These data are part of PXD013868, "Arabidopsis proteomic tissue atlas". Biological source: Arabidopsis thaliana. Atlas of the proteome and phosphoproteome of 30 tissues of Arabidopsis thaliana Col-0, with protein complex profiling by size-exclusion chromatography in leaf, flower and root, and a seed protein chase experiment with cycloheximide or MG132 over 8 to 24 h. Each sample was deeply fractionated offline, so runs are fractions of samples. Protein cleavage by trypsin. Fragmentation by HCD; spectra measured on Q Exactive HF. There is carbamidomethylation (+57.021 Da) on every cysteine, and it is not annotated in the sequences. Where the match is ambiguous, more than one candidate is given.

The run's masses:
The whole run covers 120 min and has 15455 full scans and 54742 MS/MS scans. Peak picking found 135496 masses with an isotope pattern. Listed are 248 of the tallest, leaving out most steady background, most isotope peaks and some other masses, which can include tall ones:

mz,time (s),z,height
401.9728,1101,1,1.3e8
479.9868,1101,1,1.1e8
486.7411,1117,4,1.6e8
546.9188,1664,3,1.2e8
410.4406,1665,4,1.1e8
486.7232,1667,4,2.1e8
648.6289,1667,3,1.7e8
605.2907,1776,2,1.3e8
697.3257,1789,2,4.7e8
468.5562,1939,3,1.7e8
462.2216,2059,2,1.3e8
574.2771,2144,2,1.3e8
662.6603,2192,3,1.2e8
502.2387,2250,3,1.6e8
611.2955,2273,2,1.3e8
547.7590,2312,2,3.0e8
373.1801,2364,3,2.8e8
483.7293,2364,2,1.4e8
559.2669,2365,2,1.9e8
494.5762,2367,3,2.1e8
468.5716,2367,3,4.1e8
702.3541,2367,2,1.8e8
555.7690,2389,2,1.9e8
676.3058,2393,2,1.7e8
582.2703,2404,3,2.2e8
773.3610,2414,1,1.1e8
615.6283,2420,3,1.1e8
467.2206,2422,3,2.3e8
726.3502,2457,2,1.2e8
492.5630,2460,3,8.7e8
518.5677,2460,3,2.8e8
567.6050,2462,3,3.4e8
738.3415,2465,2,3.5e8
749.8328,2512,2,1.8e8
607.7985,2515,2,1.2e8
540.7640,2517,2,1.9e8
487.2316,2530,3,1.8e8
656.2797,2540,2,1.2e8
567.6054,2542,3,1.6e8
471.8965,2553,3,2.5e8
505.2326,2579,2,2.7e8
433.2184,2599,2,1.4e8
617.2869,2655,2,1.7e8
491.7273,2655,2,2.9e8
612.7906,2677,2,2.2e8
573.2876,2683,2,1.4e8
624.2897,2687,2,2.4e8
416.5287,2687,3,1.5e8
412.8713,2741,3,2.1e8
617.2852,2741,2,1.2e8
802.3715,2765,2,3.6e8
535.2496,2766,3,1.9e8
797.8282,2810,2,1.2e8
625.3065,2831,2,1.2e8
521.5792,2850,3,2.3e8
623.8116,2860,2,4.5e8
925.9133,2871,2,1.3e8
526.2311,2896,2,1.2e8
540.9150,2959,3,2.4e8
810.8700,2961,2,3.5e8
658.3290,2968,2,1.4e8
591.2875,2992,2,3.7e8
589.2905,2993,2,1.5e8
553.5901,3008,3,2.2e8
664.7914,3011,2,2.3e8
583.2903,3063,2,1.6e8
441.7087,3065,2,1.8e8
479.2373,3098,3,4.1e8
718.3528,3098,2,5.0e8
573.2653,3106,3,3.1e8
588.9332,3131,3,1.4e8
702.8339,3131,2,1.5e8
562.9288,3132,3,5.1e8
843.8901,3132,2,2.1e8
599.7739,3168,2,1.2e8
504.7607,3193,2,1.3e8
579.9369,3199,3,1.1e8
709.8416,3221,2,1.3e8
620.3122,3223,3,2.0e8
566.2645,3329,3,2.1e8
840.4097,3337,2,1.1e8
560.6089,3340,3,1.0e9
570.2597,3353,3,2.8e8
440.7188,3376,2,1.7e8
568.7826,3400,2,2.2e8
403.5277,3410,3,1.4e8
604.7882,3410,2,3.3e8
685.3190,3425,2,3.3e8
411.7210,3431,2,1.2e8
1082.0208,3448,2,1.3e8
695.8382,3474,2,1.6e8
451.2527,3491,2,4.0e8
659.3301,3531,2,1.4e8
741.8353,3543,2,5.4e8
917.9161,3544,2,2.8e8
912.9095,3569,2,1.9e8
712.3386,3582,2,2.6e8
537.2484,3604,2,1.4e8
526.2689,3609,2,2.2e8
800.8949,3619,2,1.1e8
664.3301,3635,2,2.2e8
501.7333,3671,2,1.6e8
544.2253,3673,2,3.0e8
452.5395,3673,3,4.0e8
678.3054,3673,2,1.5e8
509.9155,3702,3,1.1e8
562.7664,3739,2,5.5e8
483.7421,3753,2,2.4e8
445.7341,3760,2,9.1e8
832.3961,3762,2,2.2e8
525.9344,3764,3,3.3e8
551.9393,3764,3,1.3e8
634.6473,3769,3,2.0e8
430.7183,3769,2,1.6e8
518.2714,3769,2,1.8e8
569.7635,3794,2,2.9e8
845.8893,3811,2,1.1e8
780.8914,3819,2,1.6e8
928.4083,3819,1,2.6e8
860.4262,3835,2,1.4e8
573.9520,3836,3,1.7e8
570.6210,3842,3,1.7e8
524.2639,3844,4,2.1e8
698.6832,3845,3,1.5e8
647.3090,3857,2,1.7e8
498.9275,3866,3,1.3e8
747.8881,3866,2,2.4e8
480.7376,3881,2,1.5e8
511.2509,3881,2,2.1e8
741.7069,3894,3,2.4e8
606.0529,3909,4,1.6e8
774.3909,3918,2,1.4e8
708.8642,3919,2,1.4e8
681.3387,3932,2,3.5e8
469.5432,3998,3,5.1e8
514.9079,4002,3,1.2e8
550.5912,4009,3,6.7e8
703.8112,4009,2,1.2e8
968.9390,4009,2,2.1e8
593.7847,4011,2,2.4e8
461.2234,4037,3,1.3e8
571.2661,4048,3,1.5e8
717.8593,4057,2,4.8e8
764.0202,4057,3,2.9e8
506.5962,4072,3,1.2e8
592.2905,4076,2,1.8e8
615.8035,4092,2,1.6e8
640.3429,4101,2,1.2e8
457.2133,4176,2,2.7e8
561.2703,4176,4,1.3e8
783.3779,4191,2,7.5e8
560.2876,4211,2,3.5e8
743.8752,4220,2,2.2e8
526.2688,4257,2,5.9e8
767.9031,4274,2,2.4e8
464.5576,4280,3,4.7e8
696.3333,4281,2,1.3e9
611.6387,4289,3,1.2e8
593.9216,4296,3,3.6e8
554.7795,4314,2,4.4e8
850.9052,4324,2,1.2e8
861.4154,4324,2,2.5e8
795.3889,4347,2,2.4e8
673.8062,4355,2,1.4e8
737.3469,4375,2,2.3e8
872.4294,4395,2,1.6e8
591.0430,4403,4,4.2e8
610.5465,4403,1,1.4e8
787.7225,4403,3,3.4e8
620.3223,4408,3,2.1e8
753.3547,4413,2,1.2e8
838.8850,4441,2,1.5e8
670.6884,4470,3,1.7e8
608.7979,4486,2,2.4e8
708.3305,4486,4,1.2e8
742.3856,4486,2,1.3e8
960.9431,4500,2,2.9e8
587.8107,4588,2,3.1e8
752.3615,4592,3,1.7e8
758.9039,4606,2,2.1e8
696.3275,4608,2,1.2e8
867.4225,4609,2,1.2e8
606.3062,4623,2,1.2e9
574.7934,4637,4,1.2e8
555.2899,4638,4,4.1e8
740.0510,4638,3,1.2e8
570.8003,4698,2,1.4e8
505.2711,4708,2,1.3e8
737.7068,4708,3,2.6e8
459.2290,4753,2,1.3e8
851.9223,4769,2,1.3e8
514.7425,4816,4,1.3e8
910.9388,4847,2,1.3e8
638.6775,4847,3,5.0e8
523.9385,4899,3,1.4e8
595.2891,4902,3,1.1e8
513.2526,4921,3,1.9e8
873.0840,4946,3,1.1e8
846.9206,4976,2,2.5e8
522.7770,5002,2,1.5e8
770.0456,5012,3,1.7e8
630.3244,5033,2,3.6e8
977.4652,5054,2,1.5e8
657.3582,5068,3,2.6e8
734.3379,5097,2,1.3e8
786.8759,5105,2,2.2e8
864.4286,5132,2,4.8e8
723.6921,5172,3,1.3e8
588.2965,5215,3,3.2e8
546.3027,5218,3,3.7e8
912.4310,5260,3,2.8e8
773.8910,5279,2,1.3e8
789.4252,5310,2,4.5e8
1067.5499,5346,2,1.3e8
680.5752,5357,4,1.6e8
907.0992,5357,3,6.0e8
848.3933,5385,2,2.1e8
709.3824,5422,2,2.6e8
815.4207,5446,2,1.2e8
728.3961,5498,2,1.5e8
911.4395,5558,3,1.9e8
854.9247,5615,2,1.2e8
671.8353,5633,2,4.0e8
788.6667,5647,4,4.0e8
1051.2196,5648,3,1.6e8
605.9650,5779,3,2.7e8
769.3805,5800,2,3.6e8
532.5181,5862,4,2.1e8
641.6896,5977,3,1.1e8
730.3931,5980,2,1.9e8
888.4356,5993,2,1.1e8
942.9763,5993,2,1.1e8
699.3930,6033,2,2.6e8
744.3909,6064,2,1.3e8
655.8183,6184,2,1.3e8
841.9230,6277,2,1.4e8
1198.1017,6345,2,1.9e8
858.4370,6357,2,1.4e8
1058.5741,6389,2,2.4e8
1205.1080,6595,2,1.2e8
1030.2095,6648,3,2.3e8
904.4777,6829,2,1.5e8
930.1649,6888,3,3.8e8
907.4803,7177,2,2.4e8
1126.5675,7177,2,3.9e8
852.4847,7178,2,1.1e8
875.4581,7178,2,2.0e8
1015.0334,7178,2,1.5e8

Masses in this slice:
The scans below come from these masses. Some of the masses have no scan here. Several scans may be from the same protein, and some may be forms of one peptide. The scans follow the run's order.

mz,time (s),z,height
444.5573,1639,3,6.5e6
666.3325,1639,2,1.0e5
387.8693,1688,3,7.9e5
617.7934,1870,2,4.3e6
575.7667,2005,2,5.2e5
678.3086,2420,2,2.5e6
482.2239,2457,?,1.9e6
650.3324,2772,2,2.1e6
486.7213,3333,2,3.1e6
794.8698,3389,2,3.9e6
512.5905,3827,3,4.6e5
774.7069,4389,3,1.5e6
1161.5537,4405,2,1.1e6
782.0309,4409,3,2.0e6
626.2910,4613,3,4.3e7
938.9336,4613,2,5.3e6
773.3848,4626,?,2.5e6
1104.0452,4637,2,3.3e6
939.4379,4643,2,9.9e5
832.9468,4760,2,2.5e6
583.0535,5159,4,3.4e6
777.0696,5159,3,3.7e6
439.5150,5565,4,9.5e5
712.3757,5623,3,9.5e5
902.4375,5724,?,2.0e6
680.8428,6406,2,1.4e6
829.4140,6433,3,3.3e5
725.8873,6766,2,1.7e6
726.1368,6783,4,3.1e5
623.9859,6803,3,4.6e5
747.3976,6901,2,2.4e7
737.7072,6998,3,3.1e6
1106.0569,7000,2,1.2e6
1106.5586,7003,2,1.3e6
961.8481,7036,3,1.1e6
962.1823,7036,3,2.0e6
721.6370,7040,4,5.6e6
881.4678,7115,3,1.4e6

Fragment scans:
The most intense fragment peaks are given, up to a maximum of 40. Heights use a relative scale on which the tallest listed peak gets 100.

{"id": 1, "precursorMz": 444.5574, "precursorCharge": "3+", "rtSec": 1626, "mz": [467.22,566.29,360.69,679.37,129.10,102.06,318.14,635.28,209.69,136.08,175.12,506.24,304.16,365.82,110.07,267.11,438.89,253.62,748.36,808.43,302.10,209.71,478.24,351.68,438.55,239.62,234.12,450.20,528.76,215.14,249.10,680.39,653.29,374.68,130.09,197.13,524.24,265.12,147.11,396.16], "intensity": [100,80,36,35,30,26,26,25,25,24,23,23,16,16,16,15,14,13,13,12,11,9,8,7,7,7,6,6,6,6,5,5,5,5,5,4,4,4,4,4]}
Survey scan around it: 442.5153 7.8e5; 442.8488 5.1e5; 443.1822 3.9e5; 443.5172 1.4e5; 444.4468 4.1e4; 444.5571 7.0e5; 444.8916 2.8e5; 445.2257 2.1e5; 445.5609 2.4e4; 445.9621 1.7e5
Explained peaks: 175.12 is y(1) +R, 304.16 is y(2) +E, 467.22 is y(3) +Y, 234.12 is y(3)(2+), 566.29 is y(4) +V, 679.37 is y(5) +I, 808.43 is y(6) +E, 524.24 is b(4), 653.29 is b(5) +E, 450.20 is y(3)-NH3, 528.76 is y(8)-H2O(2+), 506.24 is b(4)-H2O, 253.62 is b(4)-H2O(2+), 635.28 is b(5)-H2O, 318.14 is b(5)-H2O(2+), 748.36 is b(6)-H2O, 374.68 is b(6)-H2O(2+), 102.06 is a(1), 438.55 is precursor-H2O(3+), 438.89 is precursor-NH3(3+), 249.10 is int(EH-H2O), 267.11 is int(EH), 110.07 is imm(H), 136.08 is imm(Y)
Best match: EKEHEIVYER (prob. 99%)
Protein: hypothetical protein (AT9943_LOCUS7823, A0A7G2EE86)

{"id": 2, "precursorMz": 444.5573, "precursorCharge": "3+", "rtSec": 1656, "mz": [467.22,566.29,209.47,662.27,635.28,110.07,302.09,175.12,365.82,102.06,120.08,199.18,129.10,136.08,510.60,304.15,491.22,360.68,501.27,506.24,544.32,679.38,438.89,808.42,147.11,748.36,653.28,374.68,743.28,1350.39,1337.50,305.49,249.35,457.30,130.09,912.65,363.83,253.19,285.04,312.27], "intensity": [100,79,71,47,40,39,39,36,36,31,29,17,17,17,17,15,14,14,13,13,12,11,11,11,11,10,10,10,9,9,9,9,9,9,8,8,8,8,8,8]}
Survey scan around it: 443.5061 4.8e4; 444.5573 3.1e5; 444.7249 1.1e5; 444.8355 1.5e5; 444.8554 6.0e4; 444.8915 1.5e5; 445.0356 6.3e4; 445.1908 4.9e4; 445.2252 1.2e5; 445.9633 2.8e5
Same precursor as scan 1. The peaks in common include that scan's b(5), y(1), y(3), y(4), y(5) and y(6).
Explained peaks: 175.12 is y(1) +R, 467.22 is y(3) +YE, 566.29 is y(4) +V, 679.38 is y(5) +I, 808.42 is y(6) +E, 653.28 is b(5), 506.24 is b(4)-H2O, 635.28 is b(5)-H2O, 748.36 is b(6)-H2O, 374.68 is b(6)-H2O(2+), 102.06 is a(1), 438.89 is precursor-NH3(3+), 110.07 is imm(H), 136.08 is imm(Y)
Best match: EKEHEIVYER (prob. 99%)
Protein: hypothetical protein (AT9943_LOCUS7823, A0A7G2EE86)

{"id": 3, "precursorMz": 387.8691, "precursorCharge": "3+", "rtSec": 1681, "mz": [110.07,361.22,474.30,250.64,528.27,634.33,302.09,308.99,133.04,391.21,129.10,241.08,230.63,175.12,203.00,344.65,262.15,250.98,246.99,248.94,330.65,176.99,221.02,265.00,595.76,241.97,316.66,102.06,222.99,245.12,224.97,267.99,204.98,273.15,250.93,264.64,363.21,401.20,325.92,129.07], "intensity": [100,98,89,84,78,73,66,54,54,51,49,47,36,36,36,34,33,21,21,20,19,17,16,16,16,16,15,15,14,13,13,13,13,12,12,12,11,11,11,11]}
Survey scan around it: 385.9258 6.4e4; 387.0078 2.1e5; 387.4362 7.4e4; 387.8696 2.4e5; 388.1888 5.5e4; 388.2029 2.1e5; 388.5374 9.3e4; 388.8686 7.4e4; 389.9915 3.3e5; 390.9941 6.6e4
Explained peaks: 175.12 is y(1) +R, 262.15 is y(2) +S, 361.22 is y(3) +V, 474.30 is y(4) +L, 634.33 is y(5) +C, 391.21 is b(3) +RFS, 528.27 is b(4) +H, 264.64 is b(4)(2+), 344.65 is b(5)(2+) +C, 401.20 is b(6)(2+) +L, 245.12 is y(2)-NH3, 363.21 is a(3), 110.07 is imm(H), 133.04 is imm(C(cam))
Best match: RFSHCLVSR (prob. 99%)
Protein: hypothetical protein (AT9943_LOCUS13433, A0A7G2ET83)

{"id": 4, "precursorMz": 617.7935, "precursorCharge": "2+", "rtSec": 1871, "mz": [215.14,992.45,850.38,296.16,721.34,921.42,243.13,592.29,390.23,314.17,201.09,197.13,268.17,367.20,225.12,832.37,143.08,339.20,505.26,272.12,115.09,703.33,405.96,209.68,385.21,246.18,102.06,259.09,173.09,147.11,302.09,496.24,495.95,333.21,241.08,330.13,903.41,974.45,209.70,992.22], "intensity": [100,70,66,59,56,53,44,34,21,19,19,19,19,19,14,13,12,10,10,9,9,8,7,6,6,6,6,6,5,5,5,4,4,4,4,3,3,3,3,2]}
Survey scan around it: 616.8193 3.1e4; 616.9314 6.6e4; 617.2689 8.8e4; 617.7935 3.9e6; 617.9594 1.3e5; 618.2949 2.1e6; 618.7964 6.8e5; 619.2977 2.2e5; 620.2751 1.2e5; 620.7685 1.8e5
Explained peaks: 147.11 is y(1) +K, 246.18 is y(2) +V, 333.21 is y(3) +S, 390.23 is y(4) +G, 505.26 is y(5) +D, 592.29 is y(6) +S, 721.34 is y(7) +E, 850.38 is y(8) +E, 921.42 is y(9) +A, 992.45 is y(10) +A, 243.13 is b(2) +EL, 314.17 is b(3) +A, 385.21 is b(4) +A, 703.33 is y(7)-H2O, 832.37 is y(8)-H2O, 903.41 is y(9)-H2O, 974.45 is y(10)-H2O, 225.12 is b(2)-H2O, 296.16 is b(3)-H2O, 367.20 is b(4)-H2O, 496.24 is b(5)-H2O, 102.06 is a(1), 215.14 is a(2), 115.09 is int(AA-CO), 143.08 is int(AA), 173.09 is int(AE-CO), 201.09 is int(AE), 241.08 is int(EE-H2O), 259.09 is int(EE), 272.12 is int(AAE), 330.13 is int(AEE)
Best match: ELAAEESDGSVK (prob. 99%)
Protein: Acetyl-coenzyme A carboxylase carboxyl transferase subunit alpha, chloroplastic (CAC3, Q9LD43)

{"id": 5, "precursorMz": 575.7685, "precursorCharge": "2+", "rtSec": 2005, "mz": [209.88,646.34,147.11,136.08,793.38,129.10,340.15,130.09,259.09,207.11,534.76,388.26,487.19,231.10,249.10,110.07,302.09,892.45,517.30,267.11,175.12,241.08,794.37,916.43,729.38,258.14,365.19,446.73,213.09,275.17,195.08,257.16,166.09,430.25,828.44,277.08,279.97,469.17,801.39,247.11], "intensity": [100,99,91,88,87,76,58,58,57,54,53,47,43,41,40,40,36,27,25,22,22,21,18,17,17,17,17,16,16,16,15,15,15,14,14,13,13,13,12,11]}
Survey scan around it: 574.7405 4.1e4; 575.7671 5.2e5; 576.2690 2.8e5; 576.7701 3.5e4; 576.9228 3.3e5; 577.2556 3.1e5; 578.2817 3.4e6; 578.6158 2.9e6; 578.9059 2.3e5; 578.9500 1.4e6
Explained peaks: 147.11 is y(1) +K, 275.17 is y(2) +Q, 388.26 is y(3) +L, 517.30 is y(4) +E, 646.34 is y(5) +E, 793.38 is y(6) +M(ox), 892.45 is y(7) +V, 446.73 is y(7)(2+), 259.09 is b(2) +EE, 129.10 is y(1)-H2O, 130.09 is y(1)-NH3, 257.16 is y(2)-H2O, 258.14 is y(2)-NH3, 828.44 is y(7)-CH4SO, 241.08 is b(2)-H2O, 340.15 is b(3)-H2O, 487.19 is b(4)-H2O, 231.10 is a(2), 247.11 is int(VM(ox))
Best match: EEVM(ox)EELQK (prob. 99%)
Protein: Probable protein arginine N-methyltransferase 3 (PRMT3, Q0WVD6)

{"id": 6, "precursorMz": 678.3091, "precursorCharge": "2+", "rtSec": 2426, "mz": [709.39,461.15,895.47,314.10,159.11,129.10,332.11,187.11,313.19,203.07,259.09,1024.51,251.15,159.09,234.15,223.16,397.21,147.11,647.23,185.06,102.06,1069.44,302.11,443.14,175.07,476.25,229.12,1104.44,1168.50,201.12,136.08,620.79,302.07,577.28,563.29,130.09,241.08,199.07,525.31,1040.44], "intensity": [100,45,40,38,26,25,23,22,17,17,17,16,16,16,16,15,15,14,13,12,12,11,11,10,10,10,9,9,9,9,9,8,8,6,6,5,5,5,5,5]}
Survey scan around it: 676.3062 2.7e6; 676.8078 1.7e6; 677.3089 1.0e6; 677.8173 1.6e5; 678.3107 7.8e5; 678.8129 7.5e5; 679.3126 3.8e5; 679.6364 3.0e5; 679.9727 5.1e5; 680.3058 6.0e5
Explained peaks: 147.11 is y(1) +K, 234.15 is y(2) +S, 397.21 is y(3) +Y, 525.31 is y(4) +K, 709.39 is y(6) +PS, 895.47 is y(7) +W, 1024.51 is y(8) +E, 577.28 is y(9)(2+) +E, 620.79 is y(10)(2+) +S, 203.07 is b(2) +DS, 332.11 is b(3) +E, 461.15 is b(4) +E, 647.23 is b(5) +W, 129.10 is y(1)-H2O, 130.09 is y(1)-NH3, 185.06 is b(2)-H2O, 314.10 is b(3)-H2O, 443.14 is b(4)-H2O, 175.07 is a(2), 241.08 is int(EE-H2O), 259.09 is int(EE), 313.19 is int(PSK), 476.25 is int(PSKY), 563.29 is int(PSKYS), 102.06 is imm(E), 136.08 is imm(Y), 159.09 is imm(W)
Best match: DSEEWPSKYSK (prob. 99%)
Protein: Formamidopyrimidine-DNA glycosylase (FPG1, O80358)

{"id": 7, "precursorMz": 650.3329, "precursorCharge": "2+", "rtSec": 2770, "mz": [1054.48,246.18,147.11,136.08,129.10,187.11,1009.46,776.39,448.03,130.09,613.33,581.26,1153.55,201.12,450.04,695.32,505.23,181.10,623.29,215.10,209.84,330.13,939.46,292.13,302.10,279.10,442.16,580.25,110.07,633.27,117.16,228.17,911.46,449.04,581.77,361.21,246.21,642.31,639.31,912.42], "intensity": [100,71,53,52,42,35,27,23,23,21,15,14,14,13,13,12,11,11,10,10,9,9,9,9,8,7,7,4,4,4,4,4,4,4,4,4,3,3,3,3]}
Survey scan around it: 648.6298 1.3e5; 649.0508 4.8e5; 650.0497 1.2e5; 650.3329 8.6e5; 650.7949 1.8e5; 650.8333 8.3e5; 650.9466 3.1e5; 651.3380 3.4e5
Explained peaks: 147.11 is y(1) +K, 246.18 is y(2) +V, 361.21 is y(3) +D, 613.33 is b(5), 776.39 is b(6) +Y, 939.46 is b(7) +Y, 1054.48 is b(8) +D, 1153.55 is b(9) +V, 129.10 is y(1)-H2O, 130.09 is y(1)-NH3, 228.17 is y(2)-H2O, 911.46 is a(7), 187.11 is int(DV-CO), 215.10 is int(DV), 279.10 is int(YD), 442.16 is int(YYD), 136.08 is imm(Y)
Best match: RVEEVYYDVK (prob. 99%)
Protein: hypothetical protein (AT9943_LOCUS8707, A0A7G2EDV1)

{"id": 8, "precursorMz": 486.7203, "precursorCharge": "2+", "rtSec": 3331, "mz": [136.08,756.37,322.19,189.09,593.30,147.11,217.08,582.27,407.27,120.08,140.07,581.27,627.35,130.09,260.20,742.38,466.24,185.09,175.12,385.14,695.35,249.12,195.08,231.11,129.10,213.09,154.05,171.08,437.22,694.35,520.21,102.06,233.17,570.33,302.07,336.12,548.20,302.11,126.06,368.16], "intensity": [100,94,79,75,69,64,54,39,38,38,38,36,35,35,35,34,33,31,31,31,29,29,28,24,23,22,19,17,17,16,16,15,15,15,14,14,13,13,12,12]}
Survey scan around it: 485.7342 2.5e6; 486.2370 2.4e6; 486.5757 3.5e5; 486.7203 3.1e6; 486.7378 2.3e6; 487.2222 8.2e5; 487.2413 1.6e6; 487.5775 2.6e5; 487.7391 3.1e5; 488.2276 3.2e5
Explained peaks: 175.12 is y(1) +R, 322.19 is y(2) +F, 437.22 is y(3) +D, 593.30 is y(5) +GV, 756.37 is y(6) +Y, 217.08 is b(2) +SE, 189.09 is a(2), 102.06 is imm(E), 120.08 is imm(F), 136.08 is imm(Y)
Best match: SEYGVDFR (prob. 70%); alternatively other (prob. 30%)
Protein: Probable polygalacturonase At3g15720 (At3g15720, Q9LW07), if the peptide is right
Looks chimeric with: ETDGYFIK (2+), giving 147.11 is y(1), 260.20 is y(2), 407.27 is y(3), 570.33 is y(4), 627.35 is y(5), 742.38 is y(6)

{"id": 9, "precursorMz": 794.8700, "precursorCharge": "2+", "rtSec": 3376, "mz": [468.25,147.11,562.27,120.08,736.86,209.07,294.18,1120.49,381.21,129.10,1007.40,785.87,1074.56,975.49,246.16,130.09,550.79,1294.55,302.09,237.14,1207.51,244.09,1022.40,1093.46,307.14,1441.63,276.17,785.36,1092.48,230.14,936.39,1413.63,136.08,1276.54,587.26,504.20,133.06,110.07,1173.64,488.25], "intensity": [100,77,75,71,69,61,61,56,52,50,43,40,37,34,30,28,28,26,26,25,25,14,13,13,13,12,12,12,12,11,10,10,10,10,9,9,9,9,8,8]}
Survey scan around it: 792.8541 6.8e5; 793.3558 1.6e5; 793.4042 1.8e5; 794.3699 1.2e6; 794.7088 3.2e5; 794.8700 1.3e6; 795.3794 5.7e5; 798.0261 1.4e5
Explained peaks: 147.11 is y(1) +K, 294.18 is y(2) +F, 381.21 is y(3) +S, 468.25 is y(4) +S, 550.79 is y(9)(2+), 736.86 is y(12)(2+) +QED, 244.09 is b(2) +DQ, 1007.40 is b(8), 1120.49 is b(9) +I, 1294.55 is b(11) +SS, 1441.63 is b(12) +F, 129.10 is y(1)-H2O, 130.09 is y(1)-NH3, 276.17 is y(2)-H2O, 1276.54 is b(11)-H2O, 1413.63 is a(12), 785.36 is precursor-H2O(2+), 120.08 is imm(F), 136.08 is imm(Y), 785.87 is precursor-H2O(2+) 13C
Best match: DQEDREYAISSFK isolated at M+1 (prob. 99%)
Protein: DEAD-box ATP-dependent RNA helicase 35 (RH35, Q9LU46)

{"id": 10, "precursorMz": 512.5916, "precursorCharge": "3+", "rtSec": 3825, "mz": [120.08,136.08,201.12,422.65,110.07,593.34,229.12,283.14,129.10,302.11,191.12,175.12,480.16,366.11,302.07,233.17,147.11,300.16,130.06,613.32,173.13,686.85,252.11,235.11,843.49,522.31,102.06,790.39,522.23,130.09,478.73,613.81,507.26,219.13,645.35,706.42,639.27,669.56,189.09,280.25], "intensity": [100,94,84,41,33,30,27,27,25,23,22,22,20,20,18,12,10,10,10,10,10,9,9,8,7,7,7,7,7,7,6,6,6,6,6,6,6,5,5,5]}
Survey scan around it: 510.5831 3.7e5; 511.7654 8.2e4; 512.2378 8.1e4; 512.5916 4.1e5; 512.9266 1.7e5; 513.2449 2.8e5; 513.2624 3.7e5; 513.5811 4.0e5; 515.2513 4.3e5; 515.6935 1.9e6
Explained peaks: 175.12 is y(1) +R, 522.31 is y(4) +FTV, 593.34 is y(5) +A, 706.42 is y(6) +L, 843.49 is y(7) +H, 613.32 is y(10)(2+) +MHN, 686.85 is y(11)(2+) +F, 283.14 is a(2), 173.13 is int(TV-CO), 201.12 is int(TV), 252.11 is int(HN), 110.07 is imm(H), 120.08 is imm(F), 136.08 is imm(Y)
Best match: YFMHNHLAFTVR (prob. 98%)
Protein: Transmembrane 9 superfamily member 9 (TMN9, Q9C5N2)

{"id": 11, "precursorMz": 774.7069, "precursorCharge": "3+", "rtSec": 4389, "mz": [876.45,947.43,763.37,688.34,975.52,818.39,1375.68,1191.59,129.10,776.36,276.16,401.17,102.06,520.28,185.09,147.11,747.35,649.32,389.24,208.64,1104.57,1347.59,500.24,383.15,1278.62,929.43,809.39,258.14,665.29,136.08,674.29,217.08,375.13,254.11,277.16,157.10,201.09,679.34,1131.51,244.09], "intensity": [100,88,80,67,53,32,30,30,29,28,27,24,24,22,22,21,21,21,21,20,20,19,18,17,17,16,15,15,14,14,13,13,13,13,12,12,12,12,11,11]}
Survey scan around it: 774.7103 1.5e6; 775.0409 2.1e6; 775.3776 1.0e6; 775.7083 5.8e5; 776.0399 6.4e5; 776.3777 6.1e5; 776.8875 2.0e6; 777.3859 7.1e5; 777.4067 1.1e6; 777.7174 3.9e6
Explained peaks: 147.11 is y(1) +K, 276.16 is y(2) +E, 389.24 is y(3) +I, 520.28 is y(4) +M, 649.32 is y(5) +E, 763.37 is y(6) +N, 876.45 is y(7) +L, 975.52 is y(8) +V, 1104.57 is y(9) +E, 1191.59 is y(10) +S, 1278.62 is y(11) +S, 1375.68 is y(12) +P, 688.34 is y(12)(2+), 747.35 is b(7), 818.39 is b(8) +A, 947.43 is b(9) +E, 1131.51 is b(11) +PS, 1347.59 is b(13) +SE, 674.29 is b(13)(2+), 129.10 is y(1)-H2O, 258.14 is y(2)-H2O, 679.34 is y(12)-H2O(2+), 500.24 is b(5)-NH3, 929.43 is b(9)-H2O, 665.29 is b(13)-H2O(2+), 157.10 is int(PS-CO), 185.09 is int(PS), 201.09 is int(EA), 217.08 is int(SE), 244.09 is int(NE), 375.13 is int(NEM), 401.17 is int(EPSS), 102.06 is imm(E)
Best match: AKETSTEAEPSSEVLNEMIEK (prob. 98%)
Protein: Acetyl-coenzyme A carboxylase carboxyl transferase subunit alpha, chloroplastic (CAC3, Q9LD43)

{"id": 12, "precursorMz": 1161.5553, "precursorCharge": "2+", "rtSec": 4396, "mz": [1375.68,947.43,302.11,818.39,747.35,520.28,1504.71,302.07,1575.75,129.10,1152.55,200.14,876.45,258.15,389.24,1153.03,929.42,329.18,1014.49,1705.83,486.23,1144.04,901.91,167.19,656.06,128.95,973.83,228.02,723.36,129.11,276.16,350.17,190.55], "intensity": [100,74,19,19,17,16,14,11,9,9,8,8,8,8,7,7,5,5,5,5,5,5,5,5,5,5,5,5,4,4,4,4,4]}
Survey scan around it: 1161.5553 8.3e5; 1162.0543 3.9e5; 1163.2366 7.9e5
The same neutral mass as scan 11, at another charge and at about the same time. Recurring here: scan 11's b(7), b(8), b(9), y(2), y(3), y(4), y(7) and y(12).
Explained peaks: 276.16 is y(2) +EK, 389.24 is y(3) +I, 520.28 is y(4) +M, 876.45 is y(7) +LNE, 1375.68 is y(12), 1504.71 is y(13) +E, 1575.75 is y(14) +A, 200.14 is b(2) +AK, 329.18 is b(3) +E, 747.35 is b(7), 818.39 is b(8) +A, 947.43 is b(9) +E, 901.91 is b(17)(2+), 129.10 is y(1)-H2O, 258.15 is y(2)-H2O, 929.42 is b(9)-H2O, 1152.55 is precursor-H2O(2+), 1153.03 is precursor-NH3(2+)
Best match: AKETSTEAEPSSEVLNEMIEK (prob. 90%)
Protein: Acetyl-coenzyme A carboxylase carboxyl transferase subunit alpha, chloroplastic (CAC3, Q9LD43)

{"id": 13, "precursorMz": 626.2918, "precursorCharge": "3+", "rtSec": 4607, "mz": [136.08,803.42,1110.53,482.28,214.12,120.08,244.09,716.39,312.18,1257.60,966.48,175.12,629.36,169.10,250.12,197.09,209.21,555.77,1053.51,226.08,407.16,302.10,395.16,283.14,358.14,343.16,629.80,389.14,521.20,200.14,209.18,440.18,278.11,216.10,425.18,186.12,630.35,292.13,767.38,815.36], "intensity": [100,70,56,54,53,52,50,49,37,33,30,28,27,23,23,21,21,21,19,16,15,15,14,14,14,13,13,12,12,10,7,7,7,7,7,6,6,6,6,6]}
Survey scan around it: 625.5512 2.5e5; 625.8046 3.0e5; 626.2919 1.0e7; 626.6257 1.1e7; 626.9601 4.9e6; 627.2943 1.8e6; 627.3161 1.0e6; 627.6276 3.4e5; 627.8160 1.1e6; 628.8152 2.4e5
Explained peaks: 175.12 is y(1) +R, 312.18 is y(2) +H, 482.28 is y(4) +GI, 629.36 is y(5) +F, 716.39 is y(6) +S, 803.42 is y(7) +S, 966.48 is y(8) +Y, 1053.51 is y(9) +S, 1110.53 is y(10) +G, 555.77 is y(10)(2+), 1257.60 is y(11) +F, 214.12 is b(2) +VN, 343.16 is b(3) +E, 197.09 is b(2)-NH3, 440.18 is b(4)-NH3, 186.12 is a(2), 216.10 is int(NE-CO), 226.08 is int(NE-H2O), 244.09 is int(NE), 250.12 is int(NY-CO), 278.11 is int(NY), 292.13 is int(FGS), 358.14 is int(NEN), 389.14 is int(ENY-H2O), 395.16 is int(GSYS), 407.16 is int(ENY), 425.18 is int(NYF), 521.20 is int(NENY), 120.08 is imm(F), 136.08 is imm(Y)
Best match: VNENYFGSYSSFGIHR (prob. 99%)
Protein: Probable protein arginine N-methyltransferase 3 (PRMT3, Q0WVD6)

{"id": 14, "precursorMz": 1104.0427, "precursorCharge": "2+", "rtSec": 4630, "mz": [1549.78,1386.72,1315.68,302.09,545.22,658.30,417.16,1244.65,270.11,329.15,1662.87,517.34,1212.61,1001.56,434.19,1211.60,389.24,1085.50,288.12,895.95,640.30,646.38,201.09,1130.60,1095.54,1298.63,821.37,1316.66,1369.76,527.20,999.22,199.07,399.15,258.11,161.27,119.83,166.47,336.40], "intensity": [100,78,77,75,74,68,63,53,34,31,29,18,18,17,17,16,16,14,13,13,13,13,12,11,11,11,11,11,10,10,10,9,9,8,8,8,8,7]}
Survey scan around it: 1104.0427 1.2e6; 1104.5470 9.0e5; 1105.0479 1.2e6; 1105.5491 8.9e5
Explained peaks: 389.24 is y(3) +LEK, 517.34 is y(4) +K, 646.38 is y(5) +E, 1001.56 is y(8) +NLQ, 1130.60 is y(9) +E, 1244.65 is y(10) +N, 1315.68 is y(11) +A, 1386.72 is y(12) +A, 1549.78 is y(13) +Y, 1662.87 is y(14) +I, 895.95 is y(15)(2+) +Q, 288.12 is b(3) +DTA, 417.16 is b(4) +E, 545.22 is b(5) +Q, 658.30 is b(6) +I, 821.37 is b(7) +Y, 199.07 is b(2)-H2O, 270.11 is b(3)-H2O, 399.15 is b(4)-H2O, 527.20 is b(5)-H2O, 640.30 is b(6)-H2O, 1095.54 is precursor-NH3(2+), 201.09 is int(AE), 258.11 is int(EQ), 329.15 is int(AEQ)
Best match: DTAEQIYAANENLQEKLEK (prob. 99%)
Protein: Acetyl-coenzyme A carboxylase carboxyl transferase subunit alpha, chloroplastic (CAC3, Q9LD43)

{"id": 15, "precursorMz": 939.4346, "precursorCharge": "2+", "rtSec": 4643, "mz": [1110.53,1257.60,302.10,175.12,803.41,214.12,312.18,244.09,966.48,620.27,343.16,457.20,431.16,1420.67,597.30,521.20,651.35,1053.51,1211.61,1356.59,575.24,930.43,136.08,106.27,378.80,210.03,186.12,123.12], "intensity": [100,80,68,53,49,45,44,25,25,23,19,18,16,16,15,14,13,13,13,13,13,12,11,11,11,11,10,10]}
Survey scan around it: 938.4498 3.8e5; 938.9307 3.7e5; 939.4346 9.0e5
Explained peaks: 175.12 is y(1) +R, 312.18 is y(2) +H, 803.41 is y(7), 966.48 is y(8) +Y, 1053.51 is y(9) +S, 1110.53 is y(10) +G, 1257.60 is y(11) +F, 1420.67 is y(12) +Y, 214.12 is b(2) +VN, 343.16 is b(3) +E, 457.20 is b(4) +N, 620.27 is b(5) +Y, 186.12 is a(2), 930.43 is precursor-NH3(2+), 244.09 is int(NE), 521.20 is int(NENY), 136.08 is imm(Y)
Best match: VNENYFGSYSSFGIHR isolated at M+1 (prob. 99%)
Protein: Probable protein arginine N-methyltransferase 3 (PRMT3, Q0WVD6)

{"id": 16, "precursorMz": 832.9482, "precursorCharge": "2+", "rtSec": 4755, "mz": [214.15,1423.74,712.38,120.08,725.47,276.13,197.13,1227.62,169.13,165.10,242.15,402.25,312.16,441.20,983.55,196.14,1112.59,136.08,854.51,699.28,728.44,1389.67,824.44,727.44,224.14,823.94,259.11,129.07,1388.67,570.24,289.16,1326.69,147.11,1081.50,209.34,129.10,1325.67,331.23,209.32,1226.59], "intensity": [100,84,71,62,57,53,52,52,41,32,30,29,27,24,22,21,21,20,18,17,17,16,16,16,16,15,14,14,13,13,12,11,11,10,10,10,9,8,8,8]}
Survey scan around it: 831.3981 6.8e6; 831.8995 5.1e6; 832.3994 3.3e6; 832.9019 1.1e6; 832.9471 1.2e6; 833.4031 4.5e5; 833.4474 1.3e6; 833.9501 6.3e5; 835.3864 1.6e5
Explained peaks: 289.16 is y(2) +NR, 402.25 is y(3) +L, 725.47 is y(6) +PLI, 854.51 is y(7) +E, 983.55 is y(8) +E, 1112.59 is y(9) +E, 1227.62 is y(10) +D, 1326.69 is y(11) +V, 1423.74 is y(12) +P, 712.38 is y(12)(2+), 242.15 is b(2) +QI, 224.14 is b(2)-H2O, 214.15 is a(2), 823.94 is precursor-H2O(2+), 169.13 is int(PV-CO), 197.13 is int(PV), 312.16 is int(PVD), 441.20 is int(PVDE), 570.24 is int(PVDEE), 699.28 is int(PVDEEE), 824.44 is precursor-H2O(2+) 13C
Best match: QIPVDEEEPLILNR (prob. 99%)
Protein: Nicotinamidase 1 (NIC1, Q8S8F9)

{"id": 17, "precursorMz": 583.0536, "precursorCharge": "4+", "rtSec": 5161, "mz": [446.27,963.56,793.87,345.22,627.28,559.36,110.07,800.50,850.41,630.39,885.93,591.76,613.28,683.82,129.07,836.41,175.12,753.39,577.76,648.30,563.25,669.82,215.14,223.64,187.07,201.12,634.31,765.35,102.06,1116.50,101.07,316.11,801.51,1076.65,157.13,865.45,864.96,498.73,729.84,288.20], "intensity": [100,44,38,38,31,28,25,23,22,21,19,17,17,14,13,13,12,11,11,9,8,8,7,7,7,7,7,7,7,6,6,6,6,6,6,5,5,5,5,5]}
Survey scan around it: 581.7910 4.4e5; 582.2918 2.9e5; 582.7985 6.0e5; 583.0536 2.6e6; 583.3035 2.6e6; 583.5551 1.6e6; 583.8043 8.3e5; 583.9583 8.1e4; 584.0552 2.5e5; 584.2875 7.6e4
Explained peaks: 175.12 is y(1) +R, 288.20 is y(2) +L, 345.22 is y(3) +G, 446.27 is y(4) +T, 223.64 is y(4)(2+), 559.36 is y(5) +I, 630.39 is y(6) +A, 800.50 is y(8) +GL, 963.56 is y(9) +Y, 1076.65 is y(10) +I, 864.96 is y(15)(2+), 753.39 is y(20)(3+), 129.07 is b(2) +AG, 1116.50 is b(10), 627.28 is b(11)(2+) +H, 683.82 is b(12)(2+) +I, 765.35 is b(13)(2+) +Y, 793.87 is b(14)(2+) +G, 850.41 is b(15)(2+) +L, 885.93 is b(16)(2+) +A, 101.07 is a(2), 187.07 is int(GE), 215.14 is int(IT), 316.11 is int(GEE), 102.06 is imm(E), 110.07 is imm(H)
Best match: AGEEITHTYNHIYGLAITGLR (prob. 99%)
Protein: UDP-glucuronate 4-epimerase 1 (GAE1, Q9M0B6)

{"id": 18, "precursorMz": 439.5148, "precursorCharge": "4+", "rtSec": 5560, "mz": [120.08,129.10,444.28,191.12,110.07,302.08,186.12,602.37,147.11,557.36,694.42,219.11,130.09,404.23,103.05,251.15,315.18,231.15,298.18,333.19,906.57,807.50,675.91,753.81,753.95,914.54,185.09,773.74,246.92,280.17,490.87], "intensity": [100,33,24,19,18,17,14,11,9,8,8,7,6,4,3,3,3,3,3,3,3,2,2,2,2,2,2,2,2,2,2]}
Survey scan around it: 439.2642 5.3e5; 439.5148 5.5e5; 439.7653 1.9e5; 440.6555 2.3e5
Explained peaks: -
Best match: no peptide assigned

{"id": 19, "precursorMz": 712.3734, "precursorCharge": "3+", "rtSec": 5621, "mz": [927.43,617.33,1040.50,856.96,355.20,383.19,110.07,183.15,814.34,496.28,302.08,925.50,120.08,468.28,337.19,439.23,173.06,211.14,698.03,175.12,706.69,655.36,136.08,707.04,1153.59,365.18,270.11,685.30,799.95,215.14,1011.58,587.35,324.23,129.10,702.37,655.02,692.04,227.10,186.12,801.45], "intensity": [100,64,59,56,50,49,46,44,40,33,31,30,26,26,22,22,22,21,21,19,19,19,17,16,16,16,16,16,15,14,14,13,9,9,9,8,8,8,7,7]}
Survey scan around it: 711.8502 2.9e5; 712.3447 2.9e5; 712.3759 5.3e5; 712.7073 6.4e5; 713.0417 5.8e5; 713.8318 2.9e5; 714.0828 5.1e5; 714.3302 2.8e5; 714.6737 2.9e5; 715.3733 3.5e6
Explained peaks: 175.12 is y(1) +R, 587.35 is y(5), 702.37 is y(6) +D, 801.45 is y(7) +V, 1011.58 is y(9) +PI, 856.96 is y(15)(2+), 925.50 is y(16)(2+) +H, 617.33 is y(16)(3+), 655.02 is y(17)(3+) +I, 173.06 is b(1) +(carb)-E, 706.69 is precursor-NH3(3+), 324.23 is int(LPI), 110.07 is imm(H)
Best match: (carb)-EIHDDTTRLPIVDVIAER (prob. 35%); alternatively other (prob. 65%)
Protein: Probable protein arginine N-methyltransferase 3 (PRMT3, Q0WVD6), if the peptide is right

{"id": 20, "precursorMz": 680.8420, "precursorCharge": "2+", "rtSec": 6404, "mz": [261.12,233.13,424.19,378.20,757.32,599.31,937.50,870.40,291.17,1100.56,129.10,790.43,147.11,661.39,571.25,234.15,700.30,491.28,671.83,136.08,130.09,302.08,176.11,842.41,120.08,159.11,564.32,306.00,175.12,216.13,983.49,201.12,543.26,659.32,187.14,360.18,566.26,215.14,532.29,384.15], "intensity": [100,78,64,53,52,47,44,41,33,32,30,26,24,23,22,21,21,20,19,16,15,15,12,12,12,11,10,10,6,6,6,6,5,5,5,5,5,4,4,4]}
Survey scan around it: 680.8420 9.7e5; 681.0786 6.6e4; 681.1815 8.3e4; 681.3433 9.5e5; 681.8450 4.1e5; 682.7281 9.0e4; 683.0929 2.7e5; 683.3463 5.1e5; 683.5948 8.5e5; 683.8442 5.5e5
Explained peaks: 147.11 is y(1) +K, 870.40 is y(7), 983.49 is y(8) +I, 215.14 is b(2) +LT, 378.20 is b(3) +Y, 491.28 is b(4) +I, 129.10 is y(1)-H2O, 130.09 is y(1)-NH3, 187.14 is a(2), 671.83 is precursor-H2O(2+), 136.08 is imm(Y)
Best match: LTYIYGNPEYK (prob. 60%); alternatively other (prob. 40%)
Protein: Uncharacterized protein (AXX17_At1g36150, A0A178WBW7), if the peptide is right

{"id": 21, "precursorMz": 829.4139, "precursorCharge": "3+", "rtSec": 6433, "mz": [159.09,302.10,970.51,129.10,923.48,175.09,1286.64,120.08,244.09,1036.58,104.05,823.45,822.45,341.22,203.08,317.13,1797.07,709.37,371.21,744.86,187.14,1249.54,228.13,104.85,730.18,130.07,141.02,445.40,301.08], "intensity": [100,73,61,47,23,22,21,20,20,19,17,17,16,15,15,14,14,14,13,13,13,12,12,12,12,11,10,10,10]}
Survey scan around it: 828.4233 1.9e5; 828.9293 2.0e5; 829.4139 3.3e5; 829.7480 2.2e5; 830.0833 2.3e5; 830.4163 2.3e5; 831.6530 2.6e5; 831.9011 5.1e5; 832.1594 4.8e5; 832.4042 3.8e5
Explained peaks: 822.45 is y(6), 923.48 is y(7) +T, 1036.58 is y(8) +I, 970.51 is y(16)(2+), 203.08 is b(2) +MA, 317.13 is b(3) +N, 175.09 is a(2), 104.05 is imm(M), 120.08 is imm(F), 823.45 is y(6) 13C
Best match: MANETGLDFTEQIITLENKYR (prob. 90%)
Protein: Acetyl-coenzyme A carboxylase carboxyl transferase subunit alpha, chloroplastic (CAC3, Q9LD43)

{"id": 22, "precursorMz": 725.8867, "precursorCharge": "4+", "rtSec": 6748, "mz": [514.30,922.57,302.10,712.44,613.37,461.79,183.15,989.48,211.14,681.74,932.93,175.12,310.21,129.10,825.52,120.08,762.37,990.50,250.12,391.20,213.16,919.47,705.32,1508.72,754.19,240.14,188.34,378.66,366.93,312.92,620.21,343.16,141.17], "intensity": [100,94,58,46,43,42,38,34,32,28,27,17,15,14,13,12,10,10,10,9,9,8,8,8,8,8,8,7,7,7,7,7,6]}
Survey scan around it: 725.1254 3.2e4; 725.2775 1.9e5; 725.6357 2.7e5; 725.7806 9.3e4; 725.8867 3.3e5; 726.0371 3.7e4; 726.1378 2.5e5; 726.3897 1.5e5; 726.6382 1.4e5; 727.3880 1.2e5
Explained peaks: 175.12 is y(1) +R, 514.30 is y(4) +PIE, 613.37 is y(5) +V, 712.44 is y(6) +V, 825.52 is y(7) +L, 922.57 is y(8) +P, 461.79 is y(8)(2+), 705.32 is b(11)(2+), 989.48 is b(16)(2+), 240.14 is b(2)-H2O, 183.15 is int(LP-CO), 211.14 is int(LP), 213.16 is int(LV), 310.21 is int(PLV), 343.16 is int(LDN)
Best match: EKIDDEYRVNM(ox)ILDNLPLVVPIER isolated at M+1 (prob. 90%)
Protein: Transmembrane 9 superfamily member 9 (TMN9, Q9C5N2) (or a close relative)

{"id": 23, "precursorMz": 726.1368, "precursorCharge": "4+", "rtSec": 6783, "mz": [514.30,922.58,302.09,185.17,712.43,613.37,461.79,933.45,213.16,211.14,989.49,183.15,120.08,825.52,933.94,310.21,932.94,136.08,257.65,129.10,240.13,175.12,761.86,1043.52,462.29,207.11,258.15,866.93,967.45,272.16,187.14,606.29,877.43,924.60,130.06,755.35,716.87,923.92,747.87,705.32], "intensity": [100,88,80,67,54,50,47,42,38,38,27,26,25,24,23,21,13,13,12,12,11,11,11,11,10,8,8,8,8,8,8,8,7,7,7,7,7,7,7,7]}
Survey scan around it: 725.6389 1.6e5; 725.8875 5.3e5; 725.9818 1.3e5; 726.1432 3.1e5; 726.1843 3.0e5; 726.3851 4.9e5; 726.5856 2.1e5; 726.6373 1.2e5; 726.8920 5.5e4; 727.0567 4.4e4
Explained peaks: 175.12 is y(1) +R, 514.30 is y(4) +PIE, 257.65 is y(4)(2+), 613.37 is y(5) +V, 712.43 is y(6) +V, 825.52 is y(7) +L, 922.58 is y(8) +P, 461.79 is y(8)(2+), 258.15 is b(2) +EK, 705.32 is b(11)(2+), 761.86 is b(12)(2+) +I, 932.94 is b(15)(2+) +LDN, 989.49 is b(16)(2+) +L, 240.13 is b(2)-H2O, 866.93 is b(14)-H2O(2+), 923.92 is b(15)-H2O(2+), 183.15 is int(LP-CO), 185.17 is int(LV-CO), 211.14 is int(LP), 213.16 is int(LV), 310.21 is int(PLV), 136.08 is imm(Y)
Best match: EKIDDEYRVNM(ox)ILDNLPLVVPIER isolated at M+2 (prob. 90%)
Protein: Transmembrane 9 superfamily member 9 (TMN9, Q9C5N2) (or a close relative)

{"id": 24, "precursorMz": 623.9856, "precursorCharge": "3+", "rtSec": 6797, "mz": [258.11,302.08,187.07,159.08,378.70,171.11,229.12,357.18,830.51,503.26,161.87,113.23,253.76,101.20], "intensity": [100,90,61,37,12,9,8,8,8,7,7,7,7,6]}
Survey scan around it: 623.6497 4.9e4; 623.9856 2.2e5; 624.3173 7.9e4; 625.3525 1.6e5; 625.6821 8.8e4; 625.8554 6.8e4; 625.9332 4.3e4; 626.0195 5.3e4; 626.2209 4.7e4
Explained peaks: 187.07 is b(2) +AD, 258.11 is b(3) +A, 357.18 is b(4) +V, 159.08 is a(2), 171.11 is int(AV), 229.12 is int(VE)
Best match: ADAVEAENQRGSPSVIAR (prob. 55%); alternatively other (prob. 45%)
Protein: At3g63430 (TRM5, Q9LY72), if the peptide is right

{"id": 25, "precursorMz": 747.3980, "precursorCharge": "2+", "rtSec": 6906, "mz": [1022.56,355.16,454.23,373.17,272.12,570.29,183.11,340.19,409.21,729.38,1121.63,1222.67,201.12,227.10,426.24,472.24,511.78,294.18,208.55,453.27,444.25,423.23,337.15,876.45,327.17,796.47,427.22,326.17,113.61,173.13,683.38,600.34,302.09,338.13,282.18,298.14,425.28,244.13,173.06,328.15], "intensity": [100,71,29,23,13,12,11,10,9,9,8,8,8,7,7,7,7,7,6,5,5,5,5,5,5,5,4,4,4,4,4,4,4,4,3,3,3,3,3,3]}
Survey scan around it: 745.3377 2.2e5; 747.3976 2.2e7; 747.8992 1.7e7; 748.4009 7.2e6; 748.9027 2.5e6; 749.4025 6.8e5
Explained peaks: 294.18 is y(2) +FK, 423.23 is y(3) +E, 570.29 is y(4) +F, 683.38 is y(5) +I, 796.47 is y(6) +L, 1022.56 is y(8) +PE, 511.78 is y(8)(2+), 1121.63 is y(9) +V, 1222.67 is y(10) +T, 173.06 is b(2) +GD, 272.12 is b(3) +V, 373.17 is b(4) +T, 472.24 is b(5) +V, 355.16 is b(4)-H2O, 454.23 is b(5)-H2O, 244.13 is a(3), 444.25 is a(5), 173.13 is int(VT-CO), 183.11 is int(VT-H2O), 201.12 is int(VT), 227.10 is int(PE), 326.17 is int(VPE), 340.19 is int(PEL), 427.22 is int(TVPE), 453.27 is int(PELI), 729.38 is int(PELIFE)
Best match: GDVTVPELIFEFK (prob. 99%)
Protein: hypothetical protein (AT9943_LOCUS13433, A0A7G2ET83)

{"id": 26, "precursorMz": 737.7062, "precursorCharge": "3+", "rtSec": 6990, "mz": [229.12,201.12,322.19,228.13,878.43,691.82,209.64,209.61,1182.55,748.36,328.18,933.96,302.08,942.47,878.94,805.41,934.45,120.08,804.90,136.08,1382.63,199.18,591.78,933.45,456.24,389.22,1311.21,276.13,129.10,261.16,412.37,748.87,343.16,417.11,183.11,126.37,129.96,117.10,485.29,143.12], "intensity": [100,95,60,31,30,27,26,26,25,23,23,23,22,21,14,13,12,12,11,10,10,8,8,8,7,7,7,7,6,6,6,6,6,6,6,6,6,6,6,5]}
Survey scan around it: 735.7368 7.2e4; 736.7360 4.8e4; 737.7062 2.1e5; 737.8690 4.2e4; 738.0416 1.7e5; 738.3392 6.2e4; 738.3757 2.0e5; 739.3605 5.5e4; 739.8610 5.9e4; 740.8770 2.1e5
Explained peaks: 322.19 is y(2) +FR, 276.13 is y(4)(2+) +ND, 1182.55 is y(10), 591.78 is y(10)(2+), 1382.63 is y(12) +AE, 691.82 is y(12)(2+), 748.36 is y(13)(2+) +I, 804.90 is y(14)(2+) +L, 878.43 is y(15)(2+) +F, 942.47 is y(16)(2+) +Q, 229.12 is b(2) +DL, 328.18 is b(3) +V, 456.24 is b(4) +Q, 933.45 is y(16)-H2O(2+), 933.96 is y(16)-NH3(2+), 878.94 is b(16)-H2O(2+), 201.12 is a(2), 228.13 is int(VQ), 389.22 is int(QFL), 120.08 is imm(F)
Best match: DLVQFLIAEGPSKDFNDFR (prob. 99%)
Protein: Probable E3 ubiquitin-protein ligase ARI7 (ARI7, Q84RR0)

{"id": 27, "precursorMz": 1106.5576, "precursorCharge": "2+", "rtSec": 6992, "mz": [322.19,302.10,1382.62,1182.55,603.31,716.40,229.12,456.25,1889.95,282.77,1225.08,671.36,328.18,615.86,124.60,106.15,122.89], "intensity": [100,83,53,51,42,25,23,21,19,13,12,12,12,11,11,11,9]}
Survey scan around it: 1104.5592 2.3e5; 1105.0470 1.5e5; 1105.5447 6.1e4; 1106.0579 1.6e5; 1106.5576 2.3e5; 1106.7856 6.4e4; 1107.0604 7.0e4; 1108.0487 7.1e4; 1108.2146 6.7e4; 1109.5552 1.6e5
Explained peaks: 322.19 is y(2) +FR, 1182.55 is y(10), 1382.62 is y(12) +AE, 229.12 is b(2) +DL, 328.18 is b(3) +V, 456.25 is b(4) +Q, 603.31 is b(5) +F, 716.40 is b(6) +L, 1889.95 is b(17)
Best match: DLVQFLIAEGPSKDFNDFR isolated at M+1 (prob. 90%)
Protein: Probable E3 ubiquitin-protein ligase ARI7 (ARI7, Q84RR0)

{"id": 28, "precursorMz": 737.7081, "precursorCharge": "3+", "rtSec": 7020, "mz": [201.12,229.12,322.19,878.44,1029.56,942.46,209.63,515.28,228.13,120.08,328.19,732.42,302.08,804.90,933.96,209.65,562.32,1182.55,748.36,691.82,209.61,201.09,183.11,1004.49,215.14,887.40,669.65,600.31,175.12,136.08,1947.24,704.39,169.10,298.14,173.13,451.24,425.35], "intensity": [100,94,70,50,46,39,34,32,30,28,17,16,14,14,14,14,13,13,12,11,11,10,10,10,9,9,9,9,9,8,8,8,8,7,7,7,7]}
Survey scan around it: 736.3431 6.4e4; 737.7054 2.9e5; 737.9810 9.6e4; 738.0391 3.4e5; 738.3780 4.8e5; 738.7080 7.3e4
The same precursor as scan 26. Recurring here: scan 26's b(3), y(2), y(10), y(12)(2+), y(13)(2+), y(14)(2+), y(15)(2+) and y(16)(2+).
Explained peaks: 175.12 is y(1) +R, 322.19 is y(2) +F, 1182.55 is y(10), 691.82 is y(12)(2+) +AE, 748.36 is y(13)(2+) +I, 804.90 is y(14)(2+) +L, 878.44 is y(15)(2+) +F, 942.46 is y(16)(2+) +Q, 229.12 is b(2) +DL, 328.19 is b(3) +V, 1029.56 is b(9), 933.96 is y(16)-NH3(2+), 201.12 is a(2), 201.09 is int(AE), 228.13 is int(VQ), 120.08 is imm(F)
Best match: DLVQFLIAEGPSKDFNDFR (prob. 99%)
Protein: Probable E3 ubiquitin-protein ligase ARI7 (ARI7, Q84RR0)

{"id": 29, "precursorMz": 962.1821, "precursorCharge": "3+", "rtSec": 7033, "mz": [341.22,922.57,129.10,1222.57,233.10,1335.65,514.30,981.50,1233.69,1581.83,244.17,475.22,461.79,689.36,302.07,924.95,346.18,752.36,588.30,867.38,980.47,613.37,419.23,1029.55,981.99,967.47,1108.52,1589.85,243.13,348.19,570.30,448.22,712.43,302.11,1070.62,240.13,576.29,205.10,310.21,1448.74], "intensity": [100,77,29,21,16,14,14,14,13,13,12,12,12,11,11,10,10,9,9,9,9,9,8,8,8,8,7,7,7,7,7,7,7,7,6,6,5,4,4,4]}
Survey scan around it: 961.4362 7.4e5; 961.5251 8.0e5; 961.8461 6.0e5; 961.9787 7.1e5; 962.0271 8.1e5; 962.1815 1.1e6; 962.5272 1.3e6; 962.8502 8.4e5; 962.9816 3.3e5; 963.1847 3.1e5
Explained peaks: 514.30 is y(4), 613.37 is y(5) +V, 712.43 is y(6) +V, 922.57 is y(8) +PL, 461.79 is y(8)(2+), 924.95 is b(15)(2+), 240.13 is b(2)-H2O, 310.21 is int(PLV)
Best match: EKIDDEYRVNMILDNLPLVVPIER isolated at M+1 (prob. 60%); alternatively other (prob. 40%)
Protein: Transmembrane 9 superfamily member 9 (TMN9, Q9C5N2) (or a close relative), if the peptide is right

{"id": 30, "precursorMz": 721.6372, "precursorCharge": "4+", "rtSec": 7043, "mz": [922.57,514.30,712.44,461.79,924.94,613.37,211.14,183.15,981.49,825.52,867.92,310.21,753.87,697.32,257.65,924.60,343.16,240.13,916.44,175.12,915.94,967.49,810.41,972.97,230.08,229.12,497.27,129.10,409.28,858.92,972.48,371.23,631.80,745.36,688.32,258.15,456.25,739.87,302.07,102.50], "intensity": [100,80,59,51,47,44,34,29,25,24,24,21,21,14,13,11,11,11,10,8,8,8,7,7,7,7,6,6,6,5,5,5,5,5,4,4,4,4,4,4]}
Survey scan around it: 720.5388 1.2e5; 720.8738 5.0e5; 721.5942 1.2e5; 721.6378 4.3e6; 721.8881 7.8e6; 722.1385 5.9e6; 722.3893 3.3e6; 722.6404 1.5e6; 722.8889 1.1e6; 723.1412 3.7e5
Explained peaks: 175.12 is y(1) +R, 514.30 is y(4) +PIE, 257.65 is y(4)(2+), 613.37 is y(5) +V, 712.44 is y(6) +V, 825.52 is y(7) +L, 922.57 is y(8) +P, 461.79 is y(8)(2+), 371.23 is b(3) +EKI, 631.80 is b(10)(2+), 697.32 is b(11)(2+) +M, 753.87 is b(12)(2+) +I, 810.41 is b(13)(2+) +L, 867.92 is b(14)(2+) +D, 924.94 is b(15)(2+) +N, 981.49 is b(16)(2+) +L, 497.27 is y(4)-NH3, 240.13 is b(2)-H2O, 688.32 is b(11)-H2O(2+), 745.36 is b(12)-NH3(2+), 858.92 is b(14)-H2O(2+), 915.94 is b(15)-H2O(2+), 916.44 is b(15)-NH3(2+), 972.48 is b(16)-H2O(2+), 972.97 is b(16)-NH3(2+), 183.15 is int(LP-CO), 211.14 is int(LP), 229.12 is int(ID), 230.08 is int(DN), 310.21 is int(PLV), 343.16 is int(LDN), 409.28 is int(PLVV), 456.25 is int(ILDN)
Best match: EKIDDEYRVNMILDNLPLVVPIER (prob. 99%)
Protein: Transmembrane 9 superfamily member 9 (TMN9, Q9C5N2) (or a close relative)

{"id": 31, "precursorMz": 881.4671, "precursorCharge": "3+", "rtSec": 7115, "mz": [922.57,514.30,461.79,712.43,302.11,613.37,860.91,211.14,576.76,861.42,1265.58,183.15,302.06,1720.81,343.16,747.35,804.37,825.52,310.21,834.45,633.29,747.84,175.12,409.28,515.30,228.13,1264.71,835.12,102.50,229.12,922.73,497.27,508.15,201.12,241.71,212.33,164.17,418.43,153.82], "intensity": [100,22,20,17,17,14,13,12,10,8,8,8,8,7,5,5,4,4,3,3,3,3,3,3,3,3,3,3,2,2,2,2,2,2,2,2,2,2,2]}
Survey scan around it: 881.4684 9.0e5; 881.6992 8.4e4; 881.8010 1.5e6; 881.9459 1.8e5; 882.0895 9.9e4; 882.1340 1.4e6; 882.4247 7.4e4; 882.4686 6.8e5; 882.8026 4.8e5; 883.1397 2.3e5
Compared with scan 30, the neutral mass is about 241.14 Da lighter. Shared peaks include that scan's y(1), y(4), y(5), y(6), y(7), y(8) and y(8)(2+). Shifted by that mass, divided by the ion's charge: that scan's b(11)(2+) to 576.76 (b(9)(2+) here), b(12)(2+) to 633.29 (b(10)(2+) here), b(14)(2+) to 747.35 (b(12)(2+) here), b(15)(2+) to 804.37 (b(13)(2+) here), b(16)(2+) to 860.91 (b(14)(2+) here).
Explained peaks: 175.12 is y(1) +R, 514.30 is y(4) +PIE, 613.37 is y(5) +V, 712.43 is y(6) +V, 825.52 is y(7) +L, 922.57 is y(8) +P, 461.79 is y(8)(2+), 1264.71 is y(11) +DNL, 229.12 is b(2) +ID, 576.76 is b(9)(2+), 1265.58 is b(10) +I, 633.29 is b(10)(2+), 747.35 is b(12)(2+) +LD, 804.37 is b(13)(2+) +N, 1720.81 is b(14) +L, 860.91 is b(14)(2+), 497.27 is y(4)-NH3, 201.12 is a(2), 183.15 is int(LP-CO), 211.14 is int(LP), 228.13 is int(NL), 310.21 is int(PLV), 343.16 is int(LDN), 409.28 is int(PLVV)
Best match: IDDEYRVNM(ox)ILDNLPLVVPIER (prob. 99%)
Protein: Transmembrane 9 superfamily member 9 (TMN9, Q9C5N2) (or a close relative)

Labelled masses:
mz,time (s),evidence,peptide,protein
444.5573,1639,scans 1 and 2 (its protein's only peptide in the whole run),EKEHEIVYER,hypothetical protein (A0A7G2EE86) (rests on one peptide)
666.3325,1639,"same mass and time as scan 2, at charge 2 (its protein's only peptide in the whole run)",EKEHEIVYER,hypothetical protein (A0A7G2EE86) (rests on one peptide)
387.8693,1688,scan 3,RFSHCLVSR,hypothetical protein (A0A7G2ET83)
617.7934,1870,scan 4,ELAAEESDGSVK,CAC3
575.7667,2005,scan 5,EEVM(ox)EELQK,PRMT3
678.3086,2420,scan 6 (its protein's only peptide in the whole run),DSEEWPSKYSK,FPG1 (rests on one peptide)
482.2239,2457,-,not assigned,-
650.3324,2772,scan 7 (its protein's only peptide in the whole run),RVEEVYYDVK,hypothetical protein (A0A7G2EDV1) (rests on one peptide)
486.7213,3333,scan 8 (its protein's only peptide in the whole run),SEYGVDFR (uncertain),"At3g15720, if the peptide is right (rests on one peptide)"
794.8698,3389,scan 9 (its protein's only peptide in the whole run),DQEDREYAISSFK isolated at M+1,RH35 (rests on one peptide)
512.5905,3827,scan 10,YFMHNHLAFTVR,TMN9
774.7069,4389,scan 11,AKETSTEAEPSSEVLNEMIEK,CAC3
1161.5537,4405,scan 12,AKETSTEAEPSSEVLNEMIEK,CAC3
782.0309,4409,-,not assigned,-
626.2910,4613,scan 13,VNENYFGSYSSFGIHR,PRMT3
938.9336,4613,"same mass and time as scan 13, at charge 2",VNENYFGSYSSFGIHR,PRMT3
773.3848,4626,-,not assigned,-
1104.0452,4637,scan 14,DTAEQIYAANENLQEKLEK,CAC3
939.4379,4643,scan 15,VNENYFGSYSSFGIHR isolated at M+1,PRMT3
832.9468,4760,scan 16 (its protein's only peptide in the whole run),QIPVDEEEPLILNR,NIC1 (rests on one peptide)
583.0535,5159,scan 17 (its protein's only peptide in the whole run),AGEEITHTYNHIYGLAITGLR,GAE1 (rests on one peptide)
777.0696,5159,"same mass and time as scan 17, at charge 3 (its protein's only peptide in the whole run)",AGEEITHTYNHIYGLAITGLR,GAE1 (rests on one peptide)
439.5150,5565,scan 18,not assigned,-
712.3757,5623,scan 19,(carb)-EIHDDTTRLPIVDVIAER (only a guess),"PRMT3, if the peptide is right"
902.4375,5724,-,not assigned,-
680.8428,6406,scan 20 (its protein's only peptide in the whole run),LTYIYGNPEYK (uncertain),"Uncharacterized protein (A0A178WBW7), if the peptide is right (rests on one peptide)"
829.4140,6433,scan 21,MANETGLDFTEQIITLENKYR,CAC3
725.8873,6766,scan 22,EKIDDEYRVNM(ox)ILDNLPLVVPIER isolated at M+1,TMN9 (or a close relative)
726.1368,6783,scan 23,EKIDDEYRVNM(ox)ILDNLPLVVPIER isolated at M+2,TMN9 (or a close relative)
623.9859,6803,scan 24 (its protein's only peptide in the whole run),ADAVEAENQRGSPSVIAR (uncertain),"TRM5, if the peptide is right (rests on one peptide)"
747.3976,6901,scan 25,GDVTVPELIFEFK,hypothetical protein (A0A7G2ET83)
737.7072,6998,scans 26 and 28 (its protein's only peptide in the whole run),DLVQFLIAEGPSKDFNDFR,ARI7 (rests on one peptide)
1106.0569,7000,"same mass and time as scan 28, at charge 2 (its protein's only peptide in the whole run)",DLVQFLIAEGPSKDFNDFR,ARI7 (rests on one peptide)
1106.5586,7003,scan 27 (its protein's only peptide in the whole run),DLVQFLIAEGPSKDFNDFR isolated at M+1,ARI7 (rests on one peptide)
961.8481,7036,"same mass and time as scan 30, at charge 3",EKIDDEYRVNMILDNLPLVVPIER,TMN9 (or a close relative)
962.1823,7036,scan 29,EKIDDEYRVNMILDNLPLVVPIER isolated at M+1 (uncertain),"TMN9 (or a close relative), if the peptide is right"
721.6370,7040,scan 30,EKIDDEYRVNMILDNLPLVVPIER,TMN9 (or a close relative)
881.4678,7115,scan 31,IDDEYRVNM(ox)ILDNLPLVVPIER,TMN9 (or a close relative)

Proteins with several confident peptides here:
- Scans 3 and 25: 2 peptides of hypothetical protein (AT9943_LOCUS13433, A0A7G2ET83). These scans cover residues 248-256 and 387-399 of its 471 residues.
- Scans 4, 11, 12, 14 and 21: 4 peptides of Acetyl-coenzyme A carboxylase carboxyl transferase subunit alpha, chloroplastic (CAC3, Q9LD43). These scans cover residues 117-137, 449-469, 636-654 and 735-746 of its 769 residues.
- Scans 5, 13 and 15: 2 peptides of Probable protein arginine N-methyltransferase 3 (PRMT3, Q0WVD6). These scans cover residues 162-170 and 241-256 of its 601 residues. Scan 19 may belong here too.
- Scans 10, 22, 23, 30 and 31: 3 peptides of Transmembrane 9 superfamily member 9 (TMN9, Q9C5N2). These scans cover residues 122-145 and 177-188 of its 644 residues. 2 of the peptides could also come from a close relative. Scan 29 may belong here too.